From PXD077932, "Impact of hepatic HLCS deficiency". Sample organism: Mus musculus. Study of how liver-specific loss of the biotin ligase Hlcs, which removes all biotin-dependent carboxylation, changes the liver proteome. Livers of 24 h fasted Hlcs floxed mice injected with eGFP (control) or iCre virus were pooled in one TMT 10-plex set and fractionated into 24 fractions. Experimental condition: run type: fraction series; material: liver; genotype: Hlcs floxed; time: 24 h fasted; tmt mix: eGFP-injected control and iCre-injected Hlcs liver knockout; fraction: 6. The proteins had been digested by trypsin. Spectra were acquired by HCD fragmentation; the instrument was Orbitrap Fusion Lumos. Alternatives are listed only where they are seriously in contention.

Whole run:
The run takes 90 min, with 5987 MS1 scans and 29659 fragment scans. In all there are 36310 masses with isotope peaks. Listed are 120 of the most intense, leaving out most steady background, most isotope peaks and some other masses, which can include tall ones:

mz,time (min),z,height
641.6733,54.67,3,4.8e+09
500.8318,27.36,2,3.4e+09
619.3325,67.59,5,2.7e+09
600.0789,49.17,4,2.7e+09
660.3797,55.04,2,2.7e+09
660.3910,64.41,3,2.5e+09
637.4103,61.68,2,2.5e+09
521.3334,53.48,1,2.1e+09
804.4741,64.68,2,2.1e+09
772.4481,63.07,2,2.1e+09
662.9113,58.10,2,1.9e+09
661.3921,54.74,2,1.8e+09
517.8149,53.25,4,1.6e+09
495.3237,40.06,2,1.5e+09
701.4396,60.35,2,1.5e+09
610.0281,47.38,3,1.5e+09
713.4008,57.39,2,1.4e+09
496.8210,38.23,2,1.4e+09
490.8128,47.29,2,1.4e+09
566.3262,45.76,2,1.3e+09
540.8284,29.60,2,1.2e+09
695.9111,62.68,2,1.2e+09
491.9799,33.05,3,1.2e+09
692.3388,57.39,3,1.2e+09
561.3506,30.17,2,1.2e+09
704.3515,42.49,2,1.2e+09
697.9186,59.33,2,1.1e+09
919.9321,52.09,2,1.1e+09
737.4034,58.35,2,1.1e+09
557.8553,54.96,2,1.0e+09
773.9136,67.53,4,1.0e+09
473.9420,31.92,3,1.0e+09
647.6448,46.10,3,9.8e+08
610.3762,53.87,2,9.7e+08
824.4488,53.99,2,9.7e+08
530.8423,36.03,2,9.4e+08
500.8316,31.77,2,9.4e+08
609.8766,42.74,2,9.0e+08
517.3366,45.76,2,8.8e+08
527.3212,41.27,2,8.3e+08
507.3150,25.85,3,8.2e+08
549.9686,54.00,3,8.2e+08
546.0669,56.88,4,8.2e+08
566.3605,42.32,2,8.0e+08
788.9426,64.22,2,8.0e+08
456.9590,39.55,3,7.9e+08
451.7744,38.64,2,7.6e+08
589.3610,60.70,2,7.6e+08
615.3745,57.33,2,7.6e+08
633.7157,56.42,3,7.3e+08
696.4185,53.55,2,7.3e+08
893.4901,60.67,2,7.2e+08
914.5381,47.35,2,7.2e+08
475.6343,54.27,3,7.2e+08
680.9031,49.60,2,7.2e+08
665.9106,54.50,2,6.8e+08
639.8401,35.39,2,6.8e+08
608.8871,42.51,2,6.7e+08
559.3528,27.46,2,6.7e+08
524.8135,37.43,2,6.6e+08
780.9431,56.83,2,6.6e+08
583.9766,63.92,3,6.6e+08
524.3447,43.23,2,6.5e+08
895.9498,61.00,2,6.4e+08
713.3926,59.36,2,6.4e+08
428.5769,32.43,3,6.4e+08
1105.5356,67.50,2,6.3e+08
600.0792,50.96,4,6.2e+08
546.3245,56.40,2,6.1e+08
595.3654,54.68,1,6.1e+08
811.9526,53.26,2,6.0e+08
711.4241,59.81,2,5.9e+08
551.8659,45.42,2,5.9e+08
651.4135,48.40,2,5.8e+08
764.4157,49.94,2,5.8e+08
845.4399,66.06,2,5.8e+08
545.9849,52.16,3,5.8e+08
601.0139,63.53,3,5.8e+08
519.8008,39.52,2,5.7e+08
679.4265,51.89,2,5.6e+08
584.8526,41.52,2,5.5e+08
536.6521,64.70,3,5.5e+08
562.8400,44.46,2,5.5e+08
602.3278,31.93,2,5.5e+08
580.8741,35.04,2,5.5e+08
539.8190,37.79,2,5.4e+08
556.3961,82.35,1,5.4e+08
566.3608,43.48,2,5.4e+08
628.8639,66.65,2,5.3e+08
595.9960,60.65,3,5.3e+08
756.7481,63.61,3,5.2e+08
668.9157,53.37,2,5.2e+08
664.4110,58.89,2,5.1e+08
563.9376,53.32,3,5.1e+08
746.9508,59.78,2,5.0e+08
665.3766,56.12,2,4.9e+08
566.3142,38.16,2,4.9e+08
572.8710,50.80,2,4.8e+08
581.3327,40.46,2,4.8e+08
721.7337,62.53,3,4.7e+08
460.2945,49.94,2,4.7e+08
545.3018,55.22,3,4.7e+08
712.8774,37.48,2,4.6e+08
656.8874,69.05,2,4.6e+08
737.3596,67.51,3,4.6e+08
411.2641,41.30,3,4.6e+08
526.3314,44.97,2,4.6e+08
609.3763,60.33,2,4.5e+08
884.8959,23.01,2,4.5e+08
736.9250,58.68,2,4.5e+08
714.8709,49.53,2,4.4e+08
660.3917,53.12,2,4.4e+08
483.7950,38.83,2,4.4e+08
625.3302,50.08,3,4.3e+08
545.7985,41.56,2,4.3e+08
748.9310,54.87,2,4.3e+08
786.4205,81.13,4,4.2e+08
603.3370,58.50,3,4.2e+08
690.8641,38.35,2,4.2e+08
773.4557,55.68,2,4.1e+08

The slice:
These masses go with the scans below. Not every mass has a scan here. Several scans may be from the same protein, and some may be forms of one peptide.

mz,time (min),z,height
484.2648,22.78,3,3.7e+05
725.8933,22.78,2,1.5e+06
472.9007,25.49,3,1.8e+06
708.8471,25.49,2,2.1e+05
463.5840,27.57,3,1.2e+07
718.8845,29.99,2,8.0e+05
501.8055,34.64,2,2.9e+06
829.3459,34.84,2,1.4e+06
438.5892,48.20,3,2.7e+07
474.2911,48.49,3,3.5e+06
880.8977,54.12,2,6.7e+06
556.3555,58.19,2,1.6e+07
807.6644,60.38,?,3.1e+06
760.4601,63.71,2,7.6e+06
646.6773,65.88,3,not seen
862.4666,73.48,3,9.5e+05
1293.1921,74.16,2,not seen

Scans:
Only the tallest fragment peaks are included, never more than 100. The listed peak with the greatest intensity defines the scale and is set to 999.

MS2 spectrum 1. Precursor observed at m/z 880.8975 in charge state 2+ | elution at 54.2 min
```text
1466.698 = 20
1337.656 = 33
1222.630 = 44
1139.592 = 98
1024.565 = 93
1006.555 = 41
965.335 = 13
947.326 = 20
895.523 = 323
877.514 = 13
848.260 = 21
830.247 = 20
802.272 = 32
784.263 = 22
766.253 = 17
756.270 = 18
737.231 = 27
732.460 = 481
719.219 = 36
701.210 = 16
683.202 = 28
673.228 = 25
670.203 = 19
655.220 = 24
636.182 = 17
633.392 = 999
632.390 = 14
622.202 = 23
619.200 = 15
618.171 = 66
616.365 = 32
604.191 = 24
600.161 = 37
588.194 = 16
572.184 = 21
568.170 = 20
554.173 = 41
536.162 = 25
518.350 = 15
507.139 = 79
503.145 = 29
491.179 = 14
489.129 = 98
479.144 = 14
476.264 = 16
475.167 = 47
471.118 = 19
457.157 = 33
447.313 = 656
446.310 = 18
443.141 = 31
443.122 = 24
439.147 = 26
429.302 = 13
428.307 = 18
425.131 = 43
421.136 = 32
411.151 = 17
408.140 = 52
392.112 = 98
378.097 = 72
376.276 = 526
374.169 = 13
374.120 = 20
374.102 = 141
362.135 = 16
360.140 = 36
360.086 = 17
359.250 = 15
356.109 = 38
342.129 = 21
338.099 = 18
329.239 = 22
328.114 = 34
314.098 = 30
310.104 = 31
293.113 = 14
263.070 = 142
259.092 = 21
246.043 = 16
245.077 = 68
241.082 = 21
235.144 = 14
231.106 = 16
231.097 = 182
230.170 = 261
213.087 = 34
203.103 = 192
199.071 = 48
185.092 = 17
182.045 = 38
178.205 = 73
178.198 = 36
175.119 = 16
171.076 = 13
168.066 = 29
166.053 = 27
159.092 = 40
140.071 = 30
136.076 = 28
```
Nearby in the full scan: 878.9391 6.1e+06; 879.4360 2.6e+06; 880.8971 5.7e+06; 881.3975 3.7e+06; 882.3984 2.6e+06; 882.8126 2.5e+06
Assignment: TEEDM(+15.99)DEYVWAK(+229.16)
Probability: 0.99
Source protein: Small ribosomal subunit protein mS35 (Mrps35, Q8BJZ4)
Annotated peaks:
  136.076 immonium Y
  159.092 immonium W
  203.103 a2
  213.087 b2-H2O
  230.170 cleaved tag
  231.097 b2
  241.082 internal EE-H2O
  245.077 internal ED
  259.092 internal EE
  263.070 internal DM(+15.99)
  293.113 internal EY
  342.129 b3-H2O
  356.109 internal EED-H2O
  359.250 y1-NH3
  360.140 b3
  374.102 internal EDM(+15.99)-H2O
  374.120 internal EED
  376.276 y1
  378.097 internal DM(+15.99)D
  392.112 internal EDM(+15.99)
  408.140 internal DEY
  429.302 y2-H2O
  447.313 y2
  457.157 b4-H2O
  475.167 b4
  507.139 internal EDM(+15.99)D
  604.191 b5-H2O
  616.365 y3-NH3
  622.202 b5
  633.392 y3
  673.228 b6-CH4SO
  719.219 b6-H2O
  732.460 y4
  737.231 b6
  802.272 b7-CH4SO
  848.260 b7-H2O
  895.523 y5
  965.335 b8-CH4SO
  1006.555 y6-H2O
  1024.565 y6
  1139.592 y7
  1222.630 y8-CH4SO
  1337.656 y9-CH4SO
  1466.698 y10-CH4SO

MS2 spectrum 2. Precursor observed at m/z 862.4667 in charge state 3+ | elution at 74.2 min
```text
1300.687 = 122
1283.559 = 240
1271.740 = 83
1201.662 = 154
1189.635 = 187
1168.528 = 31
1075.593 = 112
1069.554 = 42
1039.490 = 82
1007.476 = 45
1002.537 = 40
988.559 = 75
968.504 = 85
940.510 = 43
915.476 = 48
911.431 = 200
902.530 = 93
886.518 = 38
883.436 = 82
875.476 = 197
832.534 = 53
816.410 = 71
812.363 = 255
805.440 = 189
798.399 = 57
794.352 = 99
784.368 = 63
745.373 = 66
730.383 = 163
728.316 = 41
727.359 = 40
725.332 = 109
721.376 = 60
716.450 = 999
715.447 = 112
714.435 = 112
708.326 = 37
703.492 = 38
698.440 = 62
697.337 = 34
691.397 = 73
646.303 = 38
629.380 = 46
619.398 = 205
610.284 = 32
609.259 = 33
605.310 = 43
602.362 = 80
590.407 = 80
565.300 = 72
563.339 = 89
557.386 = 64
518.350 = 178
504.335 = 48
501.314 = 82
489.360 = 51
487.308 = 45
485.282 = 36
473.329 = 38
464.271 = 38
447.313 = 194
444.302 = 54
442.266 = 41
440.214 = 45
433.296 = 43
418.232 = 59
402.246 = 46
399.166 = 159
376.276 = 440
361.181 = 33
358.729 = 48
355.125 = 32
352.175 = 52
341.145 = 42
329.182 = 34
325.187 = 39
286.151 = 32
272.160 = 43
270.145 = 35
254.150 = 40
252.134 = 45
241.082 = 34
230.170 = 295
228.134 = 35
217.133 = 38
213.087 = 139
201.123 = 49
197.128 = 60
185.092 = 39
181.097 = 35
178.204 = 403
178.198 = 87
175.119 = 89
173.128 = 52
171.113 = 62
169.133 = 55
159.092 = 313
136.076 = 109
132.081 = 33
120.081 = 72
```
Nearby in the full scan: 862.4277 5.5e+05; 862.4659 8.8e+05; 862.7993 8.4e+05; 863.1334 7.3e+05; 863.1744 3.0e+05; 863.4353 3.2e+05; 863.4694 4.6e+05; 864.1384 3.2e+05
Assignment: TSESQLVAVTAVVPDWWPTAAK(+229.16)
Probability: 0.99
Source protein: Iron-sulfur cluster assembly factor IBA57, mitochondrial (Iba57, Q8CAK1)
Annotated peaks:
  159.092 immonium W
  230.170 cleaved tag
  252.134 internal PTA-H2O
  254.150 internal AVT-H2O
  270.145 internal PTA
  272.160 internal AVT
  329.182 internal SQL
  358.729 y5^2
  376.276 y1
  399.166 internal PDW
  447.313 y2
  518.350 y3
  619.398 y4
  646.303 b6
  698.440 y5-H2O
  716.450 y5
  727.359 b7-H2O
  745.373 b7
  798.399 b8-H2O
  816.410 b8
  902.530 y6
  915.476 b9
  1069.554 b11-H2O
  1300.687 y9

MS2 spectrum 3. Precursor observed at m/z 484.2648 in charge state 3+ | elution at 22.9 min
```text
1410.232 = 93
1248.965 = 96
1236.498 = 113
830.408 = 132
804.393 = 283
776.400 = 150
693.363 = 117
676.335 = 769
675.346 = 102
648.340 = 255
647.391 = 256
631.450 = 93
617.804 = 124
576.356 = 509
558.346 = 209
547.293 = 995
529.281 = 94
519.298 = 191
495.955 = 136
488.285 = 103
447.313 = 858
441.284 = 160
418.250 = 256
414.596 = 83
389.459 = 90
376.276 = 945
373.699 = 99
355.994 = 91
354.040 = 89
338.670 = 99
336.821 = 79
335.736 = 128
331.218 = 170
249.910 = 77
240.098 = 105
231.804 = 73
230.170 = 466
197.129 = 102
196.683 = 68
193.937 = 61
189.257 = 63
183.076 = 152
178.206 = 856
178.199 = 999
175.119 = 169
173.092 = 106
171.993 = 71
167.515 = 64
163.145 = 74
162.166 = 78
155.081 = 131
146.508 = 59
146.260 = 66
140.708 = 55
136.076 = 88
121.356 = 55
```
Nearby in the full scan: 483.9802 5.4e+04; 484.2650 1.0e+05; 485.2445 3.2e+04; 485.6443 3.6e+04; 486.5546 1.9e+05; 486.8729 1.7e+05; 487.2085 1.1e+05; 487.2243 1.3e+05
Assignment: (+229.16)-TSEEQAEAK(+229.16)
Probability: 0.99
Source protein: Geranylgeranyl transferase type-2 subunit alpha (Rabggta, Q9JHK4)
Annotated peaks:
  230.170 cleaved tag
  331.218 b1
  376.276 y1
  418.250 b2
  447.313 y2
  519.298 a3
  529.281 b3-H2O
  547.293 b3
  558.346 y3-H2O
  576.356 y3
  647.391 y4
  648.340 a4
  676.335 b4
  776.400 a5
  804.393 b5

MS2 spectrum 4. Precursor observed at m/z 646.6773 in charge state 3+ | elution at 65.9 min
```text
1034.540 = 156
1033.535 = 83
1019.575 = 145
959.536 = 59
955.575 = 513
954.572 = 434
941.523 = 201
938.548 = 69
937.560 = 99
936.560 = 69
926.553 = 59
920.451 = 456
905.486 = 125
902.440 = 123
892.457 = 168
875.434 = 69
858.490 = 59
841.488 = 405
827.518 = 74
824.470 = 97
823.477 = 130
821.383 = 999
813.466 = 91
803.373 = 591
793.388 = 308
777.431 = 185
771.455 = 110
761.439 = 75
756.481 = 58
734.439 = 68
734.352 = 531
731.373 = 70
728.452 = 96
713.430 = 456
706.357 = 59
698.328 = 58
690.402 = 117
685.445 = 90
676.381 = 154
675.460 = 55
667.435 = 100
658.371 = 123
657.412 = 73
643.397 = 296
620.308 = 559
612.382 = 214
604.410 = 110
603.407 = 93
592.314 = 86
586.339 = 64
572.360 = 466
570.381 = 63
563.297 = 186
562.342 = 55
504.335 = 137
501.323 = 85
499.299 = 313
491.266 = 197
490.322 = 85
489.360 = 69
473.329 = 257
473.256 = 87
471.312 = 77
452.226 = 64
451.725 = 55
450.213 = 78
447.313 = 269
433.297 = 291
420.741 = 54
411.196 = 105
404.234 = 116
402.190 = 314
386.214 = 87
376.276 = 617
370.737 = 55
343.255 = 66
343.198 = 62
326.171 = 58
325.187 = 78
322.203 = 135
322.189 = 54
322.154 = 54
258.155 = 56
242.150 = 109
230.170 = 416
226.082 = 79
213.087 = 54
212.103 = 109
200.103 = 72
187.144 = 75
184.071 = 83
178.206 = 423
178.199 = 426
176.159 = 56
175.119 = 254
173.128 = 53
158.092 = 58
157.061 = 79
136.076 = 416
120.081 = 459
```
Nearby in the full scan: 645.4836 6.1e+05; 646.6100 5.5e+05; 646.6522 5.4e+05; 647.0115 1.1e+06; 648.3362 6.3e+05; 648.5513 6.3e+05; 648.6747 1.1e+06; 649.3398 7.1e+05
Assignment: (+229.16)-SSSENSVLQTLLQM(+15.99)R
Probability: 0.99
Source protein: Small ribosomal subunit protein mS35 (Mrps35, Q8BJZ4)
Annotated peaks:
  158.092 y1-NH3
  175.119 y1
  230.170 cleaved tag
  258.155 y2-CH4SO
  322.154 y2
  325.187 internal LQT-H2O
  343.198 internal LQT
  386.214 y3-CH4SO
  404.234 b2
  450.213 y3
  473.256 b3-H2O
  491.266 b3
  499.299 y4-CH4SO
  563.297 y4
  592.314 a4
  612.382 y5-CH4SO
  620.308 b4
  676.381 y5
  706.357 a5
  713.430 y6-CH4SO
  734.352 b5
  777.431 y6
  793.388 a6
  803.373 b6-H2O
  821.383 b6
  841.488 y7-CH4SO
  892.457 a7
  902.440 b7-H2O
  905.486 y7
  920.451 b7
  954.572 y8-CH4SO
  955.575 y8-CH4SO 13C
  1033.535 b8

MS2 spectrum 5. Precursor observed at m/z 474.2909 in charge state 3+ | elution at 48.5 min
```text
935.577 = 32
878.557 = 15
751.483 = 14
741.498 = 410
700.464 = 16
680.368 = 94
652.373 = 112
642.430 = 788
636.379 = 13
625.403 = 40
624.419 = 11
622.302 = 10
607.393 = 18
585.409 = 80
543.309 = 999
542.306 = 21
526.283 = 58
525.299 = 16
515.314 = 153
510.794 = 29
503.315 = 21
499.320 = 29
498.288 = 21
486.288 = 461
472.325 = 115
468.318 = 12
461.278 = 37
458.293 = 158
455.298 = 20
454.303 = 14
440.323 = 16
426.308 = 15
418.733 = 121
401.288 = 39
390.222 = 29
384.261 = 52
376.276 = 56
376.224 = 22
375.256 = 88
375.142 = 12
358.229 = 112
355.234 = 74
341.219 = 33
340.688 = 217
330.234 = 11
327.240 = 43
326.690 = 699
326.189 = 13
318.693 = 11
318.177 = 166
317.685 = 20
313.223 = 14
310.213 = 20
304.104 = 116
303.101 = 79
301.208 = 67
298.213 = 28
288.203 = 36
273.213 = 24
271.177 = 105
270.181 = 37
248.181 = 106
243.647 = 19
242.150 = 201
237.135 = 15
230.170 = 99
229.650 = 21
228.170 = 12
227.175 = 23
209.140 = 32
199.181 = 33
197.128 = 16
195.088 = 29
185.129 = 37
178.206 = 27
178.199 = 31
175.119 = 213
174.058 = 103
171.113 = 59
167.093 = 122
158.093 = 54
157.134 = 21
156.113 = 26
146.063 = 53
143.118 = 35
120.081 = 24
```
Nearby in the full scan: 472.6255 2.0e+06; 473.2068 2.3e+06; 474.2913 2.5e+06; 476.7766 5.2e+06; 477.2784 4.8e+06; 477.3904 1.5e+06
Assignment: (+229.16)-AGQGHVGLALLR
Probability: 0.99
Source protein: Iron-sulfur cluster assembly factor IBA57, mitochondrial (Iba57, Q8CAK1)
Annotated peaks:
  143.118 internal GL-CO
  157.134 internal LA-CO
  158.093 y1-NH3
  167.093 internal GH-CO
  171.113 internal GL
  175.119 y1
  185.129 internal LA
  195.088 internal GH
  199.181 internal LL-CO
  209.140 internal HV-CO
  227.175 internal LL
  230.170 cleaved tag
  237.135 internal HV
  242.150 internal GLA
  270.181 internal VGL
  271.177 y2-NH3
  273.213 a1
  288.203 y2
  298.213 internal LAL
  301.208 b1
  330.234 a2
  340.688 b5^2
  341.219 internal VGLA
  355.234 internal GLAL
  358.229 b2
  384.261 y3-NH3
  390.222 b6^2
  401.288 y3
  418.733 b7^2
  455.298 y4-NH3
  458.293 a3
  472.325 y4
  486.288 b3
  510.794 b9^2
  515.314 a4
  525.299 b4-H2O
  526.283 b4-NH3
  543.309 b4
  585.409 y5
  625.403 y6-NH3
  642.430 y6
  652.373 a5
  680.368 b5
  741.498 y7
  878.557 y8
  935.577 y9

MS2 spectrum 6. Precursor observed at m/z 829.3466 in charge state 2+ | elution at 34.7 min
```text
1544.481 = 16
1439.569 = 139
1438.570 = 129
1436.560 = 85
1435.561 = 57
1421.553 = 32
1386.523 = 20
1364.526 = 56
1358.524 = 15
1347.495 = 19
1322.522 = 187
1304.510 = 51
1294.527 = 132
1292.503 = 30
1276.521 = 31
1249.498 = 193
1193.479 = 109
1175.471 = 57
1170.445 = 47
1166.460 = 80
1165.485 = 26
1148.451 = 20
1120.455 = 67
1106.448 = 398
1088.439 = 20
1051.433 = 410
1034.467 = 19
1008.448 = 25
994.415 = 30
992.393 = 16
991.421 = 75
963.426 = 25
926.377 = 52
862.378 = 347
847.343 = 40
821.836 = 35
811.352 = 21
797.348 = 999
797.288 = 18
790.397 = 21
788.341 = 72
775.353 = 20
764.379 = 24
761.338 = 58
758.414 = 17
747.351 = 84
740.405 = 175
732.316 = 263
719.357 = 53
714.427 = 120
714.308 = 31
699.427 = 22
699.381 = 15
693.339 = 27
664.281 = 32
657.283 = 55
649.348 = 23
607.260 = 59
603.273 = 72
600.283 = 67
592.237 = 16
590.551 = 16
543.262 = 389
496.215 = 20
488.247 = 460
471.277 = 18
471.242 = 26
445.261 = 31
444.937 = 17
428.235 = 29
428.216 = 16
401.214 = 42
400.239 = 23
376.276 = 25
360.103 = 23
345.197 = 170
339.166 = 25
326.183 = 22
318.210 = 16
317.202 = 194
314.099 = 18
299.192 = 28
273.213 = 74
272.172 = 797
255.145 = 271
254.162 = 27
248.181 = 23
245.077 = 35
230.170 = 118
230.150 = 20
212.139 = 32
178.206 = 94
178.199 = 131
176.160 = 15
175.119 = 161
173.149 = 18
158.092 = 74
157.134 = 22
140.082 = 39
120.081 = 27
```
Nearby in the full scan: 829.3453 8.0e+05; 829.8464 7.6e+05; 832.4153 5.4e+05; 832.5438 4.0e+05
Assignment: (+229.16)-DM(+15.99)DGFDEDSEPR
Probability: 0.99
Source protein: 45 kDa calcium-binding protein (Sdf4, Q61112)
Annotated peaks:
  120.081 immonium F
  158.092 y1-NH3
  175.119 y1
  230.170 cleaved tag
  254.162 y2-H2O
  255.145 y2-NH3
  272.172 y2
  317.202 a1
  345.197 b1
  360.103 internal DED
  401.214 y3
  428.235 b2-CH4SO
  488.247 y4
  543.262 b3-CH4SO
  600.283 b4-CH4SO
  603.273 y5
  607.260 b3
  664.281 b4
  714.308 y6-H2O
  732.316 y6
  747.351 b5-CH4SO
  797.348 prec-CH4SO^2
  811.352 b5
  847.343 y7
  862.378 b6-CH4SO
  926.377 b6
  991.421 b7-CH4SO
  994.415 y8
  1051.433 y9
  1106.448 b8-CH4SO
  1148.451 y10-H2O
  1166.460 y10
  1170.445 b8
  1193.479 b9-CH4SO
  1249.498 y11-CH4SO
  1322.522 b10-CH4SO
  1358.524 a10
  1386.523 b10

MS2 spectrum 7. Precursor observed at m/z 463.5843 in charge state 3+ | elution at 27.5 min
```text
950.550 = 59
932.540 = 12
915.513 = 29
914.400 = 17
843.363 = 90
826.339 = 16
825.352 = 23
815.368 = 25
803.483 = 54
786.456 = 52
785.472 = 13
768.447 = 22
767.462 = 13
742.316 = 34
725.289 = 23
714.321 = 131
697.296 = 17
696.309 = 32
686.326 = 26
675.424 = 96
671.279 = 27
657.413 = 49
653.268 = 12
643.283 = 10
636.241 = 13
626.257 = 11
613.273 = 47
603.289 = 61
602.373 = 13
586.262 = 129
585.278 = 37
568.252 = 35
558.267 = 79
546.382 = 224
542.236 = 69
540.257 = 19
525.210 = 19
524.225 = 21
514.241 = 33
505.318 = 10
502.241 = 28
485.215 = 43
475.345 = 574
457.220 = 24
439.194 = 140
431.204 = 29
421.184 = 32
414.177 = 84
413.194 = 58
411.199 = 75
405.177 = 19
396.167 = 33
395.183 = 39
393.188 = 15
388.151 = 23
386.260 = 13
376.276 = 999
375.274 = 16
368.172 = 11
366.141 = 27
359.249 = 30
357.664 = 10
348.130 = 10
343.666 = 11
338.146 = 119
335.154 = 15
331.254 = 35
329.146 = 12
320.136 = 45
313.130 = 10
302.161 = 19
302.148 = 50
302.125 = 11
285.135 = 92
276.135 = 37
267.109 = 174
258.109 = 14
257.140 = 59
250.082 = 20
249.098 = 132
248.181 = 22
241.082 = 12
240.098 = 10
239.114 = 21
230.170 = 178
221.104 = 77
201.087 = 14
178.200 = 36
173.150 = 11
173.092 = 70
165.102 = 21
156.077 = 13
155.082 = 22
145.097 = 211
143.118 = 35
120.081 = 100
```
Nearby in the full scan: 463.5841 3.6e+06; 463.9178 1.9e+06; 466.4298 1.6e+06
Assignment: TAEHFQEAVK(+229.16)
Probability: 0.99
Source protein: 45 kDa calcium-binding protein (Sdf4, Q61112)
Annotated peaks:
  120.081 immonium F
  145.097 a2
  155.082 b2-H2O
  173.092 b2
  201.087 internal AE
  230.170 cleaved tag
  239.114 internal EH-CO
  240.098 internal QE-H2O
  249.098 internal EH-H2O
  257.140 internal HF-CO
  258.109 internal QE
  267.109 internal EH
  276.135 internal FQ
  285.135 internal HF
  320.136 internal AEH-H2O
  329.146 internal QEA
  338.146 internal AEH
  357.664 b6^2
  359.249 y1-NH3
  376.276 y1
  396.167 internal EHF-H2O
  405.177 internal FQE
  411.199 a4
  413.194 internal HFQ
  414.177 internal EHF
  421.184 b4-H2O
  439.194 b4
  475.345 y2
  485.215 internal AEHF
  542.236 internal EHFQ
  546.382 y3
  558.267 a5
  568.252 b5-H2O
  586.262 b5
  657.413 y4-H2O
  675.424 y4
  686.326 a6
  696.309 b6-H2O
  697.296 b6-NH3
  714.321 b6
  785.472 y5-H2O
  786.456 y5-NH3
  803.483 y5
  815.368 a7
  825.352 b7-H2O
  826.339 b7-NH3
  843.363 b7
  914.400 b8
  932.540 y6-H2O
  950.550 y6

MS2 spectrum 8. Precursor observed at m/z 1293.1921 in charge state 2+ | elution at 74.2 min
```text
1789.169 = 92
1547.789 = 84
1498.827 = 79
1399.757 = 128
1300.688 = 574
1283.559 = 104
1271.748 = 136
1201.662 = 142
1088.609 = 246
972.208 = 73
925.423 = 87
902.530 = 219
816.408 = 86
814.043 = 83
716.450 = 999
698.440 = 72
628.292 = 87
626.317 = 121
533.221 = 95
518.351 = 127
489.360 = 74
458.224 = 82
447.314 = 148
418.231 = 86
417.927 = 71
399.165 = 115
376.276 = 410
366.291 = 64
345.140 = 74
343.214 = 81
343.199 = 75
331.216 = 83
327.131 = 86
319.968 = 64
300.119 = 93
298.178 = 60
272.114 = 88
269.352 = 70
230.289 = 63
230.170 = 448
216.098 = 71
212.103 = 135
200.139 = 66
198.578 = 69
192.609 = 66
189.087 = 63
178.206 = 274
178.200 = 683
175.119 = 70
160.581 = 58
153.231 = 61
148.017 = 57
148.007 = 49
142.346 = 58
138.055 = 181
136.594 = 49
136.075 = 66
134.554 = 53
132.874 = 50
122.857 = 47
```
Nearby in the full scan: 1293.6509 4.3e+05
The same neutral mass as scan 2, at another charge and at about the same time. Recurring here: scan 2's b8, y1, y2, y3, y5, y6 and y9.
Assignment: TSESQLVAVTAVVPDWWPTAAK(+229.16)
Probability: 0.99
Source protein: Iron-sulfur cluster assembly factor IBA57, mitochondrial (Iba57, Q8CAK1)
Annotated peaks:
  189.087 b2
  216.098 internal SQ
  230.170 cleaved tag
  300.119 b3-H2O
  327.131 internal ESQ-H2O
  343.199 internal AVTA
  345.140 internal ESQ
  376.276 y1
  399.165 internal PDW
  447.314 y2
  458.224 internal ESQL
  518.351 y3
  533.221 b5
  628.292 b6-H2O
  698.440 y5-H2O
  716.450 y5
  816.408 b8
  902.530 y6
  1088.609 y7
  1300.688 y9
  1399.757 y10
  1498.827 y11

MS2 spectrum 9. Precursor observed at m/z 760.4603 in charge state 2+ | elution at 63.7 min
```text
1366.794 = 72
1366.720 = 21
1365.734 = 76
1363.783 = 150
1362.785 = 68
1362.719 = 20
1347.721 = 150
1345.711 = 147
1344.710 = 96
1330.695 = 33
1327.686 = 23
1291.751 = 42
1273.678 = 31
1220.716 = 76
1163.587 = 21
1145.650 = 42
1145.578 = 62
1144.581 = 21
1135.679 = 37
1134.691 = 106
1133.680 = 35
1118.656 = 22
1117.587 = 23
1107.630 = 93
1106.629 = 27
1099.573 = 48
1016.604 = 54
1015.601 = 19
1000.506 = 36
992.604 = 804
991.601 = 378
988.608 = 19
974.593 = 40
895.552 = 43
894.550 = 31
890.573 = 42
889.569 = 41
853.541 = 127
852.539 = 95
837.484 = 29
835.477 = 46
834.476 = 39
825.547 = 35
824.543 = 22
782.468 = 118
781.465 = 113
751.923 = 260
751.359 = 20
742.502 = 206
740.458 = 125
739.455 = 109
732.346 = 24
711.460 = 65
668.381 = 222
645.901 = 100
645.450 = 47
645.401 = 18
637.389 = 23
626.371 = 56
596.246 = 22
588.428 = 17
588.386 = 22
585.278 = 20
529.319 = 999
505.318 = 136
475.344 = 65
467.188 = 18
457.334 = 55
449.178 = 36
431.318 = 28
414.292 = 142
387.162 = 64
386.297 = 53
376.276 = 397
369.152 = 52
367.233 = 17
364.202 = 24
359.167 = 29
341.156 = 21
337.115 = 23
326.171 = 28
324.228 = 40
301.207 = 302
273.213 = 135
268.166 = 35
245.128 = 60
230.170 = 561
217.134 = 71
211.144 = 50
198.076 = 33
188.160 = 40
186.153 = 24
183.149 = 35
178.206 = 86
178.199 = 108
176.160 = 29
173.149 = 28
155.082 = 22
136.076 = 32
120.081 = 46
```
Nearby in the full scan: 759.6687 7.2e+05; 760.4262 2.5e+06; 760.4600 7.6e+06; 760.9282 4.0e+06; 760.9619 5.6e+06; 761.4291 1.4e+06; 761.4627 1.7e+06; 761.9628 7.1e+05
Assignment: (+229.16)-ALDPLLYEK(+229.16)
Probability: 0.99
Source protein: Geranylgeranyl transferase type-2 subunit alpha (Rabggta, Q9JHK4)
Annotated peaks:
  136.076 immonium Y
  230.170 cleaved tag
  273.213 a1
  301.207 b1
  324.228 internal PLL
  326.171 internal LDP
  376.276 y1
  386.297 a2
  414.292 b2
  505.318 y2
  529.319 b3
  626.371 b4
  668.381 y3
  711.460 a5
  739.455 b5
  781.465 y4
  824.543 a6
  852.539 b6
  894.550 y5
  991.601 y6
  1015.601 b7
  1106.629 y7

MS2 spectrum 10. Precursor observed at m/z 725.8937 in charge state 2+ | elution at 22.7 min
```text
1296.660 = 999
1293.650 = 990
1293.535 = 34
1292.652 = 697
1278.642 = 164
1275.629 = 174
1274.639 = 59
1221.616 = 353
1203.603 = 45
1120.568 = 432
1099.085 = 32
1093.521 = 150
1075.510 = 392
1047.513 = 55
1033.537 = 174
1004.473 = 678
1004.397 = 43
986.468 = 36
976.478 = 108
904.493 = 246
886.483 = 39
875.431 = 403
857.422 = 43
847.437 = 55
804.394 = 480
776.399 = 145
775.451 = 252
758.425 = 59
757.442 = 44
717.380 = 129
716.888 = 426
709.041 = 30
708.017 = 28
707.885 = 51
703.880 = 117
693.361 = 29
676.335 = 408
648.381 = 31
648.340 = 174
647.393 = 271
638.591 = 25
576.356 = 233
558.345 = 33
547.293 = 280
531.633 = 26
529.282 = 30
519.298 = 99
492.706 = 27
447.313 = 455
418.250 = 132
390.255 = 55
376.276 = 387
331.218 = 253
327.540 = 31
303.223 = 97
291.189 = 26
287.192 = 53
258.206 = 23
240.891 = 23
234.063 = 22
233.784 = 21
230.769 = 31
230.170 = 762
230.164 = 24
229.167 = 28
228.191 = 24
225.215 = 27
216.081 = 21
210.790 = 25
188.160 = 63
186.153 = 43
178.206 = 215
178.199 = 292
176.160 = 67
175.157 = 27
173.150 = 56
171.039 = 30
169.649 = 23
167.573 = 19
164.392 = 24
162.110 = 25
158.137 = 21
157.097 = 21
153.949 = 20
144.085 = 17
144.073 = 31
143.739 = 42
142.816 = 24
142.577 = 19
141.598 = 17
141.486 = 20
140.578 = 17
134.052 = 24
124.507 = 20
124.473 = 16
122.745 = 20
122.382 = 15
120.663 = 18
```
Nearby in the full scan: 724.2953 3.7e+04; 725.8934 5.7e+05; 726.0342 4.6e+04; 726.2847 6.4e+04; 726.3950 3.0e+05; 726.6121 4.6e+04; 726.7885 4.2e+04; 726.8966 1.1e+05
Same neutral mass as scan 3, in a different charge state and at about the same time. Shared peaks include that scan's b2, b3, b4, b5, y1, y2, y3 and y4.
Assignment: (+229.16)-TSEEQAEAK(+229.16)
Probability: 0.99
Source protein: Geranylgeranyl transferase type-2 subunit alpha (Rabggta, Q9JHK4)
Annotated peaks:
  230.170 cleaved tag
  303.223 a1
  331.218 b1
  376.276 y1
  390.255 a2
  418.250 b2
  447.313 y2
  519.298 a3
  529.282 b3-H2O
  547.293 b3
  558.345 y3-H2O
  576.356 y3
  647.393 y4
  648.340 a4
  676.335 b4
  716.888 prec-H2O^2
  717.380 prec-NH3^2
  757.442 y5-H2O
  758.425 y5-NH3
  775.451 y5
  776.399 a5
  804.394 b5
  847.437 a6
  857.422 b6-H2O
  875.431 b6
  886.483 y6-H2O
  904.493 y6
  976.478 a7
  986.468 b7-H2O
  1004.473 b7
  1033.537 y7
  1047.513 a8
  1075.510 b8
  1120.568 y8

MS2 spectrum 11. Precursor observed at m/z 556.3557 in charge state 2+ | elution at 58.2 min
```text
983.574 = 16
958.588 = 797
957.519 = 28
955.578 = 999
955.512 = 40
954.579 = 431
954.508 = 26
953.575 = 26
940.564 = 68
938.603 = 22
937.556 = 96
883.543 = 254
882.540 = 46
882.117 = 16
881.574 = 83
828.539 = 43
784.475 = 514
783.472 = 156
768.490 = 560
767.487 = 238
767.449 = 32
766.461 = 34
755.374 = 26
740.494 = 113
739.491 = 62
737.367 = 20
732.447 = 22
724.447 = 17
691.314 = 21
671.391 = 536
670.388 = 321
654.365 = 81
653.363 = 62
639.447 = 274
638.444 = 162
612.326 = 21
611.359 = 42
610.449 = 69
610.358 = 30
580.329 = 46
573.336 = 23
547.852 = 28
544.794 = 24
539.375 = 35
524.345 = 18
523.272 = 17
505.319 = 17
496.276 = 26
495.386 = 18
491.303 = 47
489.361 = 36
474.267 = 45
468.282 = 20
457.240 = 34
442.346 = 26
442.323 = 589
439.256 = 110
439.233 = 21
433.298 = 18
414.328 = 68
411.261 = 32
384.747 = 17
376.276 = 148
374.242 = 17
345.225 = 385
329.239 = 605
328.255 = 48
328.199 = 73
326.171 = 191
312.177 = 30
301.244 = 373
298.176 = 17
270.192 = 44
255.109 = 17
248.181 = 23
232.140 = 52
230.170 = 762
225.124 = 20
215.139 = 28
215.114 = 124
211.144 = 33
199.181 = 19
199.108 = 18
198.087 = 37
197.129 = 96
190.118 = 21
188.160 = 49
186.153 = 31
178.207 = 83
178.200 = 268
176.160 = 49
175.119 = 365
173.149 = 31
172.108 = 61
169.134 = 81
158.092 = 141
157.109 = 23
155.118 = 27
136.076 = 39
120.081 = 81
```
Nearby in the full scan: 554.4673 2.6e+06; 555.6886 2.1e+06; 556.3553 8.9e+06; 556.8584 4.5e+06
Assignment: (+229.16)-VLPVELGR
Probability: 0.99
Source protein: Acyl-CoA (8-3)-desaturase (Fads1, Q920L1)
Annotated peaks:
  157.109 y1-H2O
  158.092 y1-NH3
  175.119 y1
  215.114 y2-NH3
  230.170 cleaved tag
  232.140 y2
  301.244 a1
  326.171 internal PVE
  328.199 y3-NH3
  329.239 b1
  345.225 y3
  414.328 a2
  439.256 internal LPVE
  442.323 b2
  457.240 y4-NH3
  474.267 y4
  496.276 internal PVELG
  539.375 b3
  573.336 y5
  610.449 a4
  638.444 b4
  653.363 y6-NH3
  670.388 y6
  739.491 a5
  767.487 b5
  783.472 y7

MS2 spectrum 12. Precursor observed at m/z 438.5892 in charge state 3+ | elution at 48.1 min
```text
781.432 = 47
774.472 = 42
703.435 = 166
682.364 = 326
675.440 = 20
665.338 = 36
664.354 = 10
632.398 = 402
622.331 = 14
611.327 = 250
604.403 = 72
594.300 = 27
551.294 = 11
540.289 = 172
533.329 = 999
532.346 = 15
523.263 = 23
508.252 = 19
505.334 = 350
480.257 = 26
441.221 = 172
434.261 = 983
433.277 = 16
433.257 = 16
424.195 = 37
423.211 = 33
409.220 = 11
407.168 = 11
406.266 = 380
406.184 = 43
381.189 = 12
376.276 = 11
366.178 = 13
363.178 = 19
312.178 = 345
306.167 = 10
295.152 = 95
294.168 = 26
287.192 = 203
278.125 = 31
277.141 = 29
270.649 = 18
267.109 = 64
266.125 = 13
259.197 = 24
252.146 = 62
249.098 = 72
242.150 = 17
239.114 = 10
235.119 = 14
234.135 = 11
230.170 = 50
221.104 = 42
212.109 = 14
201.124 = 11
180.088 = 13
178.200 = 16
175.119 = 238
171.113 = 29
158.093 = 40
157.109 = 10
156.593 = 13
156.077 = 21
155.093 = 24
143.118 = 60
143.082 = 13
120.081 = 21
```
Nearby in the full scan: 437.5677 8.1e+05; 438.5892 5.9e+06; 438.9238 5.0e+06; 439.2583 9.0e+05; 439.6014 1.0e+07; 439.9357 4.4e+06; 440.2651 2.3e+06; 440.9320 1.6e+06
Assignment: (+229.16)-GFVVAAVEHR
Probability: 0.99
Source protein: Platelet-activating factor acetylhydrolase 2, cytoplasmic (Pafah2, Q8VDG7)
Annotated peaks:
  120.081 immonium F
  143.082 internal AA
  143.118 internal VA-CO
  156.593 y2^2
  157.109 y1-H2O
  158.093 y1-NH3
  171.113 internal VA
  175.119 y1
  212.109 y3-H2O^2
  230.170 cleaved tag
  239.114 internal EH-CO
  242.150 internal VAA
  249.098 internal EH-H2O
  259.197 a1
  267.109 internal EH
  270.649 y4^2
  287.192 b1
  294.168 y2-H2O
  295.152 y2-NH3
  306.167 y5^2
  312.178 y2
  366.178 internal VEH
  406.266 a2
  423.211 y3-H2O
  424.195 y3-NH3
  434.261 b2
  441.221 y3
  505.334 a3
  523.263 y4-NH3
  533.329 b3
  540.289 y4
  594.300 y5-NH3
  604.403 a4
  611.327 y5
  632.398 b4
  664.354 y6-H2O
  665.338 y6-NH3
  675.440 a5
  682.364 y6
  703.435 b5
  774.472 b6
  781.432 y7

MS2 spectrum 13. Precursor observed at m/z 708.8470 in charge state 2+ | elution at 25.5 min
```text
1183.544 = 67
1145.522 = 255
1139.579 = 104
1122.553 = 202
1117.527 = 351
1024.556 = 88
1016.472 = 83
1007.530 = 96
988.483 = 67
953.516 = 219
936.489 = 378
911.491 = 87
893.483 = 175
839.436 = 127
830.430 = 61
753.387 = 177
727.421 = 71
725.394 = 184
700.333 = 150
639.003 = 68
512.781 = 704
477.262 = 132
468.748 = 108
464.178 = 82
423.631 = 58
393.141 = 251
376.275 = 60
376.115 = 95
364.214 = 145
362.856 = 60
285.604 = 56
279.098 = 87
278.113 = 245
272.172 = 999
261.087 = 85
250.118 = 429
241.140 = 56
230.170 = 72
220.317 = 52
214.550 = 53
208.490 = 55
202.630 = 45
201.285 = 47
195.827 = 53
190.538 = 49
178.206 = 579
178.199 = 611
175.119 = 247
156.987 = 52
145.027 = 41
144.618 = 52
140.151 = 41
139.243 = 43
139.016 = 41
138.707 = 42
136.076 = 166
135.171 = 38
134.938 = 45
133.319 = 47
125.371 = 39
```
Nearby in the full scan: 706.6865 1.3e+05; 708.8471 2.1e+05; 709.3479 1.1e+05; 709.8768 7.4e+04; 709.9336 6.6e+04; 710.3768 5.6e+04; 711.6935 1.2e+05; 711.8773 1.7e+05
Assignment: NYDAPEAVREPR
Probability: 0.99
Source protein: 85/88 kDa calcium-independent phospholipase A2 (Pla2g6, P97819)
Annotated peaks:
  136.076 immonium Y
  175.119 y1
  250.118 a2
  261.087 b2-NH3
  272.172 y2
  278.113 b2
  279.098 internal YD
  364.214 y6^2
  376.115 b3-NH3
  393.141 b3
  464.178 b4
  468.748 y8-NH3^2
  477.262 y8^2
  512.781 y9^2
  700.333 prec-NH3^2
  727.421 y6
  839.436 y7-NH3
  936.489 y8-NH3
  953.516 y8
  988.483 a9
  1007.530 y9-NH3
  1016.472 b9
  1024.556 y9
  1117.527 a10
  1122.553 y10-NH3
  1139.579 y10
  1145.522 b10

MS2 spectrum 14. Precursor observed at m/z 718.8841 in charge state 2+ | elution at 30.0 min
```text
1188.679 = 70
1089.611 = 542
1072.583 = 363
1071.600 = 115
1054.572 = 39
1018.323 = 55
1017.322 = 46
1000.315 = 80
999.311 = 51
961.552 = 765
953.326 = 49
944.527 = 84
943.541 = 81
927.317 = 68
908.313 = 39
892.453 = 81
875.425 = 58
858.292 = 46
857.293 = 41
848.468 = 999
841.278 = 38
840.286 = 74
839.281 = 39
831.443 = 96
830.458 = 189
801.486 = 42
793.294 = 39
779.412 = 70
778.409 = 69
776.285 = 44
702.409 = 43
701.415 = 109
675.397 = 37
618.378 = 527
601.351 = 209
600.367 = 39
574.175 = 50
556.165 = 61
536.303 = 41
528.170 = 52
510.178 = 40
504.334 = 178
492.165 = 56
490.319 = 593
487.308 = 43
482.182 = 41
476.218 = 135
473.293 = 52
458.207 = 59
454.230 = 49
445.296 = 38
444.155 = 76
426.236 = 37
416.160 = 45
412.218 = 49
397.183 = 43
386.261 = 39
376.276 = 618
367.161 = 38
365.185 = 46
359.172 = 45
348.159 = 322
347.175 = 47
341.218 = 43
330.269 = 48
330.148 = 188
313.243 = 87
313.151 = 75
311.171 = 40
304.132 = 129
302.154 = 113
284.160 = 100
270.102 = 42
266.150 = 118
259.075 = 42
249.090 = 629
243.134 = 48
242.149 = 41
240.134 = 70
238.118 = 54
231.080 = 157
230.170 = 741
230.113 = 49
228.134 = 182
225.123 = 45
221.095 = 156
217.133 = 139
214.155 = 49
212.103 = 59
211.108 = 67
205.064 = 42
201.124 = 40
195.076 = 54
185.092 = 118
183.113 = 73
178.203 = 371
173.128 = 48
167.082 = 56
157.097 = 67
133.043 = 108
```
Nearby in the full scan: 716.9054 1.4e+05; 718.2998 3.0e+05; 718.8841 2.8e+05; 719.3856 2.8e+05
Assignment: M(+15.99)TVQLETQNK(+229.16)
Probability: 0.99
Source protein: Biliverdin reductase A (Blvra, Q9CY64)
Annotated peaks:
  173.128 internal TV-CO
  183.113 internal TV-H2O
  185.092 b2-CH4SO
  201.124 internal TV
  212.103 internal TQ-H2O
  214.155 internal QL-CO
  221.095 a2
  225.123 internal LE-H2O
  228.134 internal VQ
  230.113 internal TQ
  230.170 cleaved tag
  231.080 b2-H2O
  242.149 internal QL
  243.134 internal LE
  249.090 b2
  284.160 b3-CH4SO
  330.148 b3-H2O
  341.218 internal VQL
  348.159 b3
  376.276 y1
  412.218 b4-CH4SO
  458.207 b4-H2O
  473.293 y2-NH3
  476.218 b4
  490.319 y2
  536.303 y7-H2O^2
  600.367 y3-H2O
  601.351 y3-NH3
  618.378 y3
  701.415 y4-H2O
  830.458 y5-H2O
  831.443 y5-NH3
  848.468 y5
  943.541 y6-H2O
  944.527 y6-NH3
  961.552 y6
  1071.600 y7-H2O
  1072.583 y7-NH3
  1089.611 y7
  1188.679 y8

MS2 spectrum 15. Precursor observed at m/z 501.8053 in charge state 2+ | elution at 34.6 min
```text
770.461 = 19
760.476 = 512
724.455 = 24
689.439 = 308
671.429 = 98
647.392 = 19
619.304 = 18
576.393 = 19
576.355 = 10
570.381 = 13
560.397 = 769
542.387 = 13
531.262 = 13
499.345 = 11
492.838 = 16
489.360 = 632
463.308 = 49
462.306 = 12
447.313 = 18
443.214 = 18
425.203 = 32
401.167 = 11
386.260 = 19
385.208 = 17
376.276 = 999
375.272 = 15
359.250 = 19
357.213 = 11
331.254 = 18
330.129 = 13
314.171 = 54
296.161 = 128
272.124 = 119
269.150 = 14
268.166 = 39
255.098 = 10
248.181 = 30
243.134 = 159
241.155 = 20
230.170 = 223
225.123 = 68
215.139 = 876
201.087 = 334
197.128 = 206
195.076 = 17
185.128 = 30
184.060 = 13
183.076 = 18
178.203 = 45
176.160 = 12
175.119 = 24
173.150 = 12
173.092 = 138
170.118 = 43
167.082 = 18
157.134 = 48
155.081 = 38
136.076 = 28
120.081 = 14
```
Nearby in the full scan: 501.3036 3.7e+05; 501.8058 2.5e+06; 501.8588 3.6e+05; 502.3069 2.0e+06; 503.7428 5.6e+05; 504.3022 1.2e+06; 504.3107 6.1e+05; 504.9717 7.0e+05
Assignment: EIAEAIK(+229.16)
Probability: 0.98
Source protein: 45 kDa calcium-binding protein (Sdf4, Q61112)
Annotated peaks:
  157.134 internal IA-CO
  173.092 internal AE-CO
  183.076 internal AE-H2O
  185.128 internal IA
  201.087 internal AE
  215.139 a2
  225.123 b2-H2O
  230.170 cleaved tag
  243.134 b2
  272.124 internal AEA
  296.161 b3-H2O
  314.171 b3
  359.250 y1-NH3
  376.276 y1
  385.208 internal IAEA
  425.203 b4-H2O
  443.214 b4
  489.360 y2
  542.387 y3-H2O
  560.397 y3
  671.429 y4-H2O
  689.439 y4
  760.476 y5

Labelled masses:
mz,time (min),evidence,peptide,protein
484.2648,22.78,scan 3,(+229.16)-TSEEQAEAK(+229.16),Rabggta
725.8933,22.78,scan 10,(+229.16)-TSEEQAEAK(+229.16),Rabggta
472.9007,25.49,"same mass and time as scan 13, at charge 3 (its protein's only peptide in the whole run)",NYDAPEAVREPR,Pla2g6 (rests on one peptide)
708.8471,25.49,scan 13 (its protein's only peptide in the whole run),NYDAPEAVREPR,Pla2g6 (rests on one peptide)
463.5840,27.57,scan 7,TAEHFQEAVK(+229.16),Sdf4
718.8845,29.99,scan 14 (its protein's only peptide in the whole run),M(+15.99)TVQLETQNK(+229.16),Blvra (rests on one peptide)
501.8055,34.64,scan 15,EIAEAIK(+229.16),Sdf4
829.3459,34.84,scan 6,(+229.16)-DM(+15.99)DGFDEDSEPR,Sdf4
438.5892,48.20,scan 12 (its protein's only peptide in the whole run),(+229.16)-GFVVAAVEHR,Pafah2 (rests on one peptide)
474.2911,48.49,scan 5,(+229.16)-AGQGHVGLALLR,Iba57
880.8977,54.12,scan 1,TEEDM(+15.99)DEYVWAK(+229.16),Mrps35
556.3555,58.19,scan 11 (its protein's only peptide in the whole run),(+229.16)-VLPVELGR,Fads1 (rests on one peptide)
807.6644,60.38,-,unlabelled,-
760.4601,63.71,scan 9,(+229.16)-ALDPLLYEK(+229.16),Rabggta
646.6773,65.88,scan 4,(+229.16)-SSSENSVLQTLLQM(+15.99)R,Mrps35
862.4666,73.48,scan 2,TSESQLVAVTAVVPDWWPTAAK(+229.16),Iba57
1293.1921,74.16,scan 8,TSESQLVAVTAVVPDWWPTAAK(+229.16),Iba57

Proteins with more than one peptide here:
- Scans 1 and 4: 2 peptides of Small ribosomal subunit protein mS35 (Mrps35, Q8BJZ4). These scans cover residues 241-267 of its 320 residues.
- Scans 2, 5 and 8: 2 peptides of Iron-sulfur cluster assembly factor IBA57, mitochondrial (Iba57, Q8CAK1). These scans cover residues 314-325 and 337-358 of its 358 residues.
- Scans 3, 9 and 10: 2 peptides of Geranylgeranyl transferase type-2 subunit alpha (Rabggta, Q9JHK4). These scans cover residues 9-17 and 394-402 of its 567 residues.
- Scans 6, 7 and 15: 3 peptides of 45 kDa calcium-binding protein (Sdf4, Q61112). These scans cover residues 85-96, 130-139 and 175-181 of its 361 residues.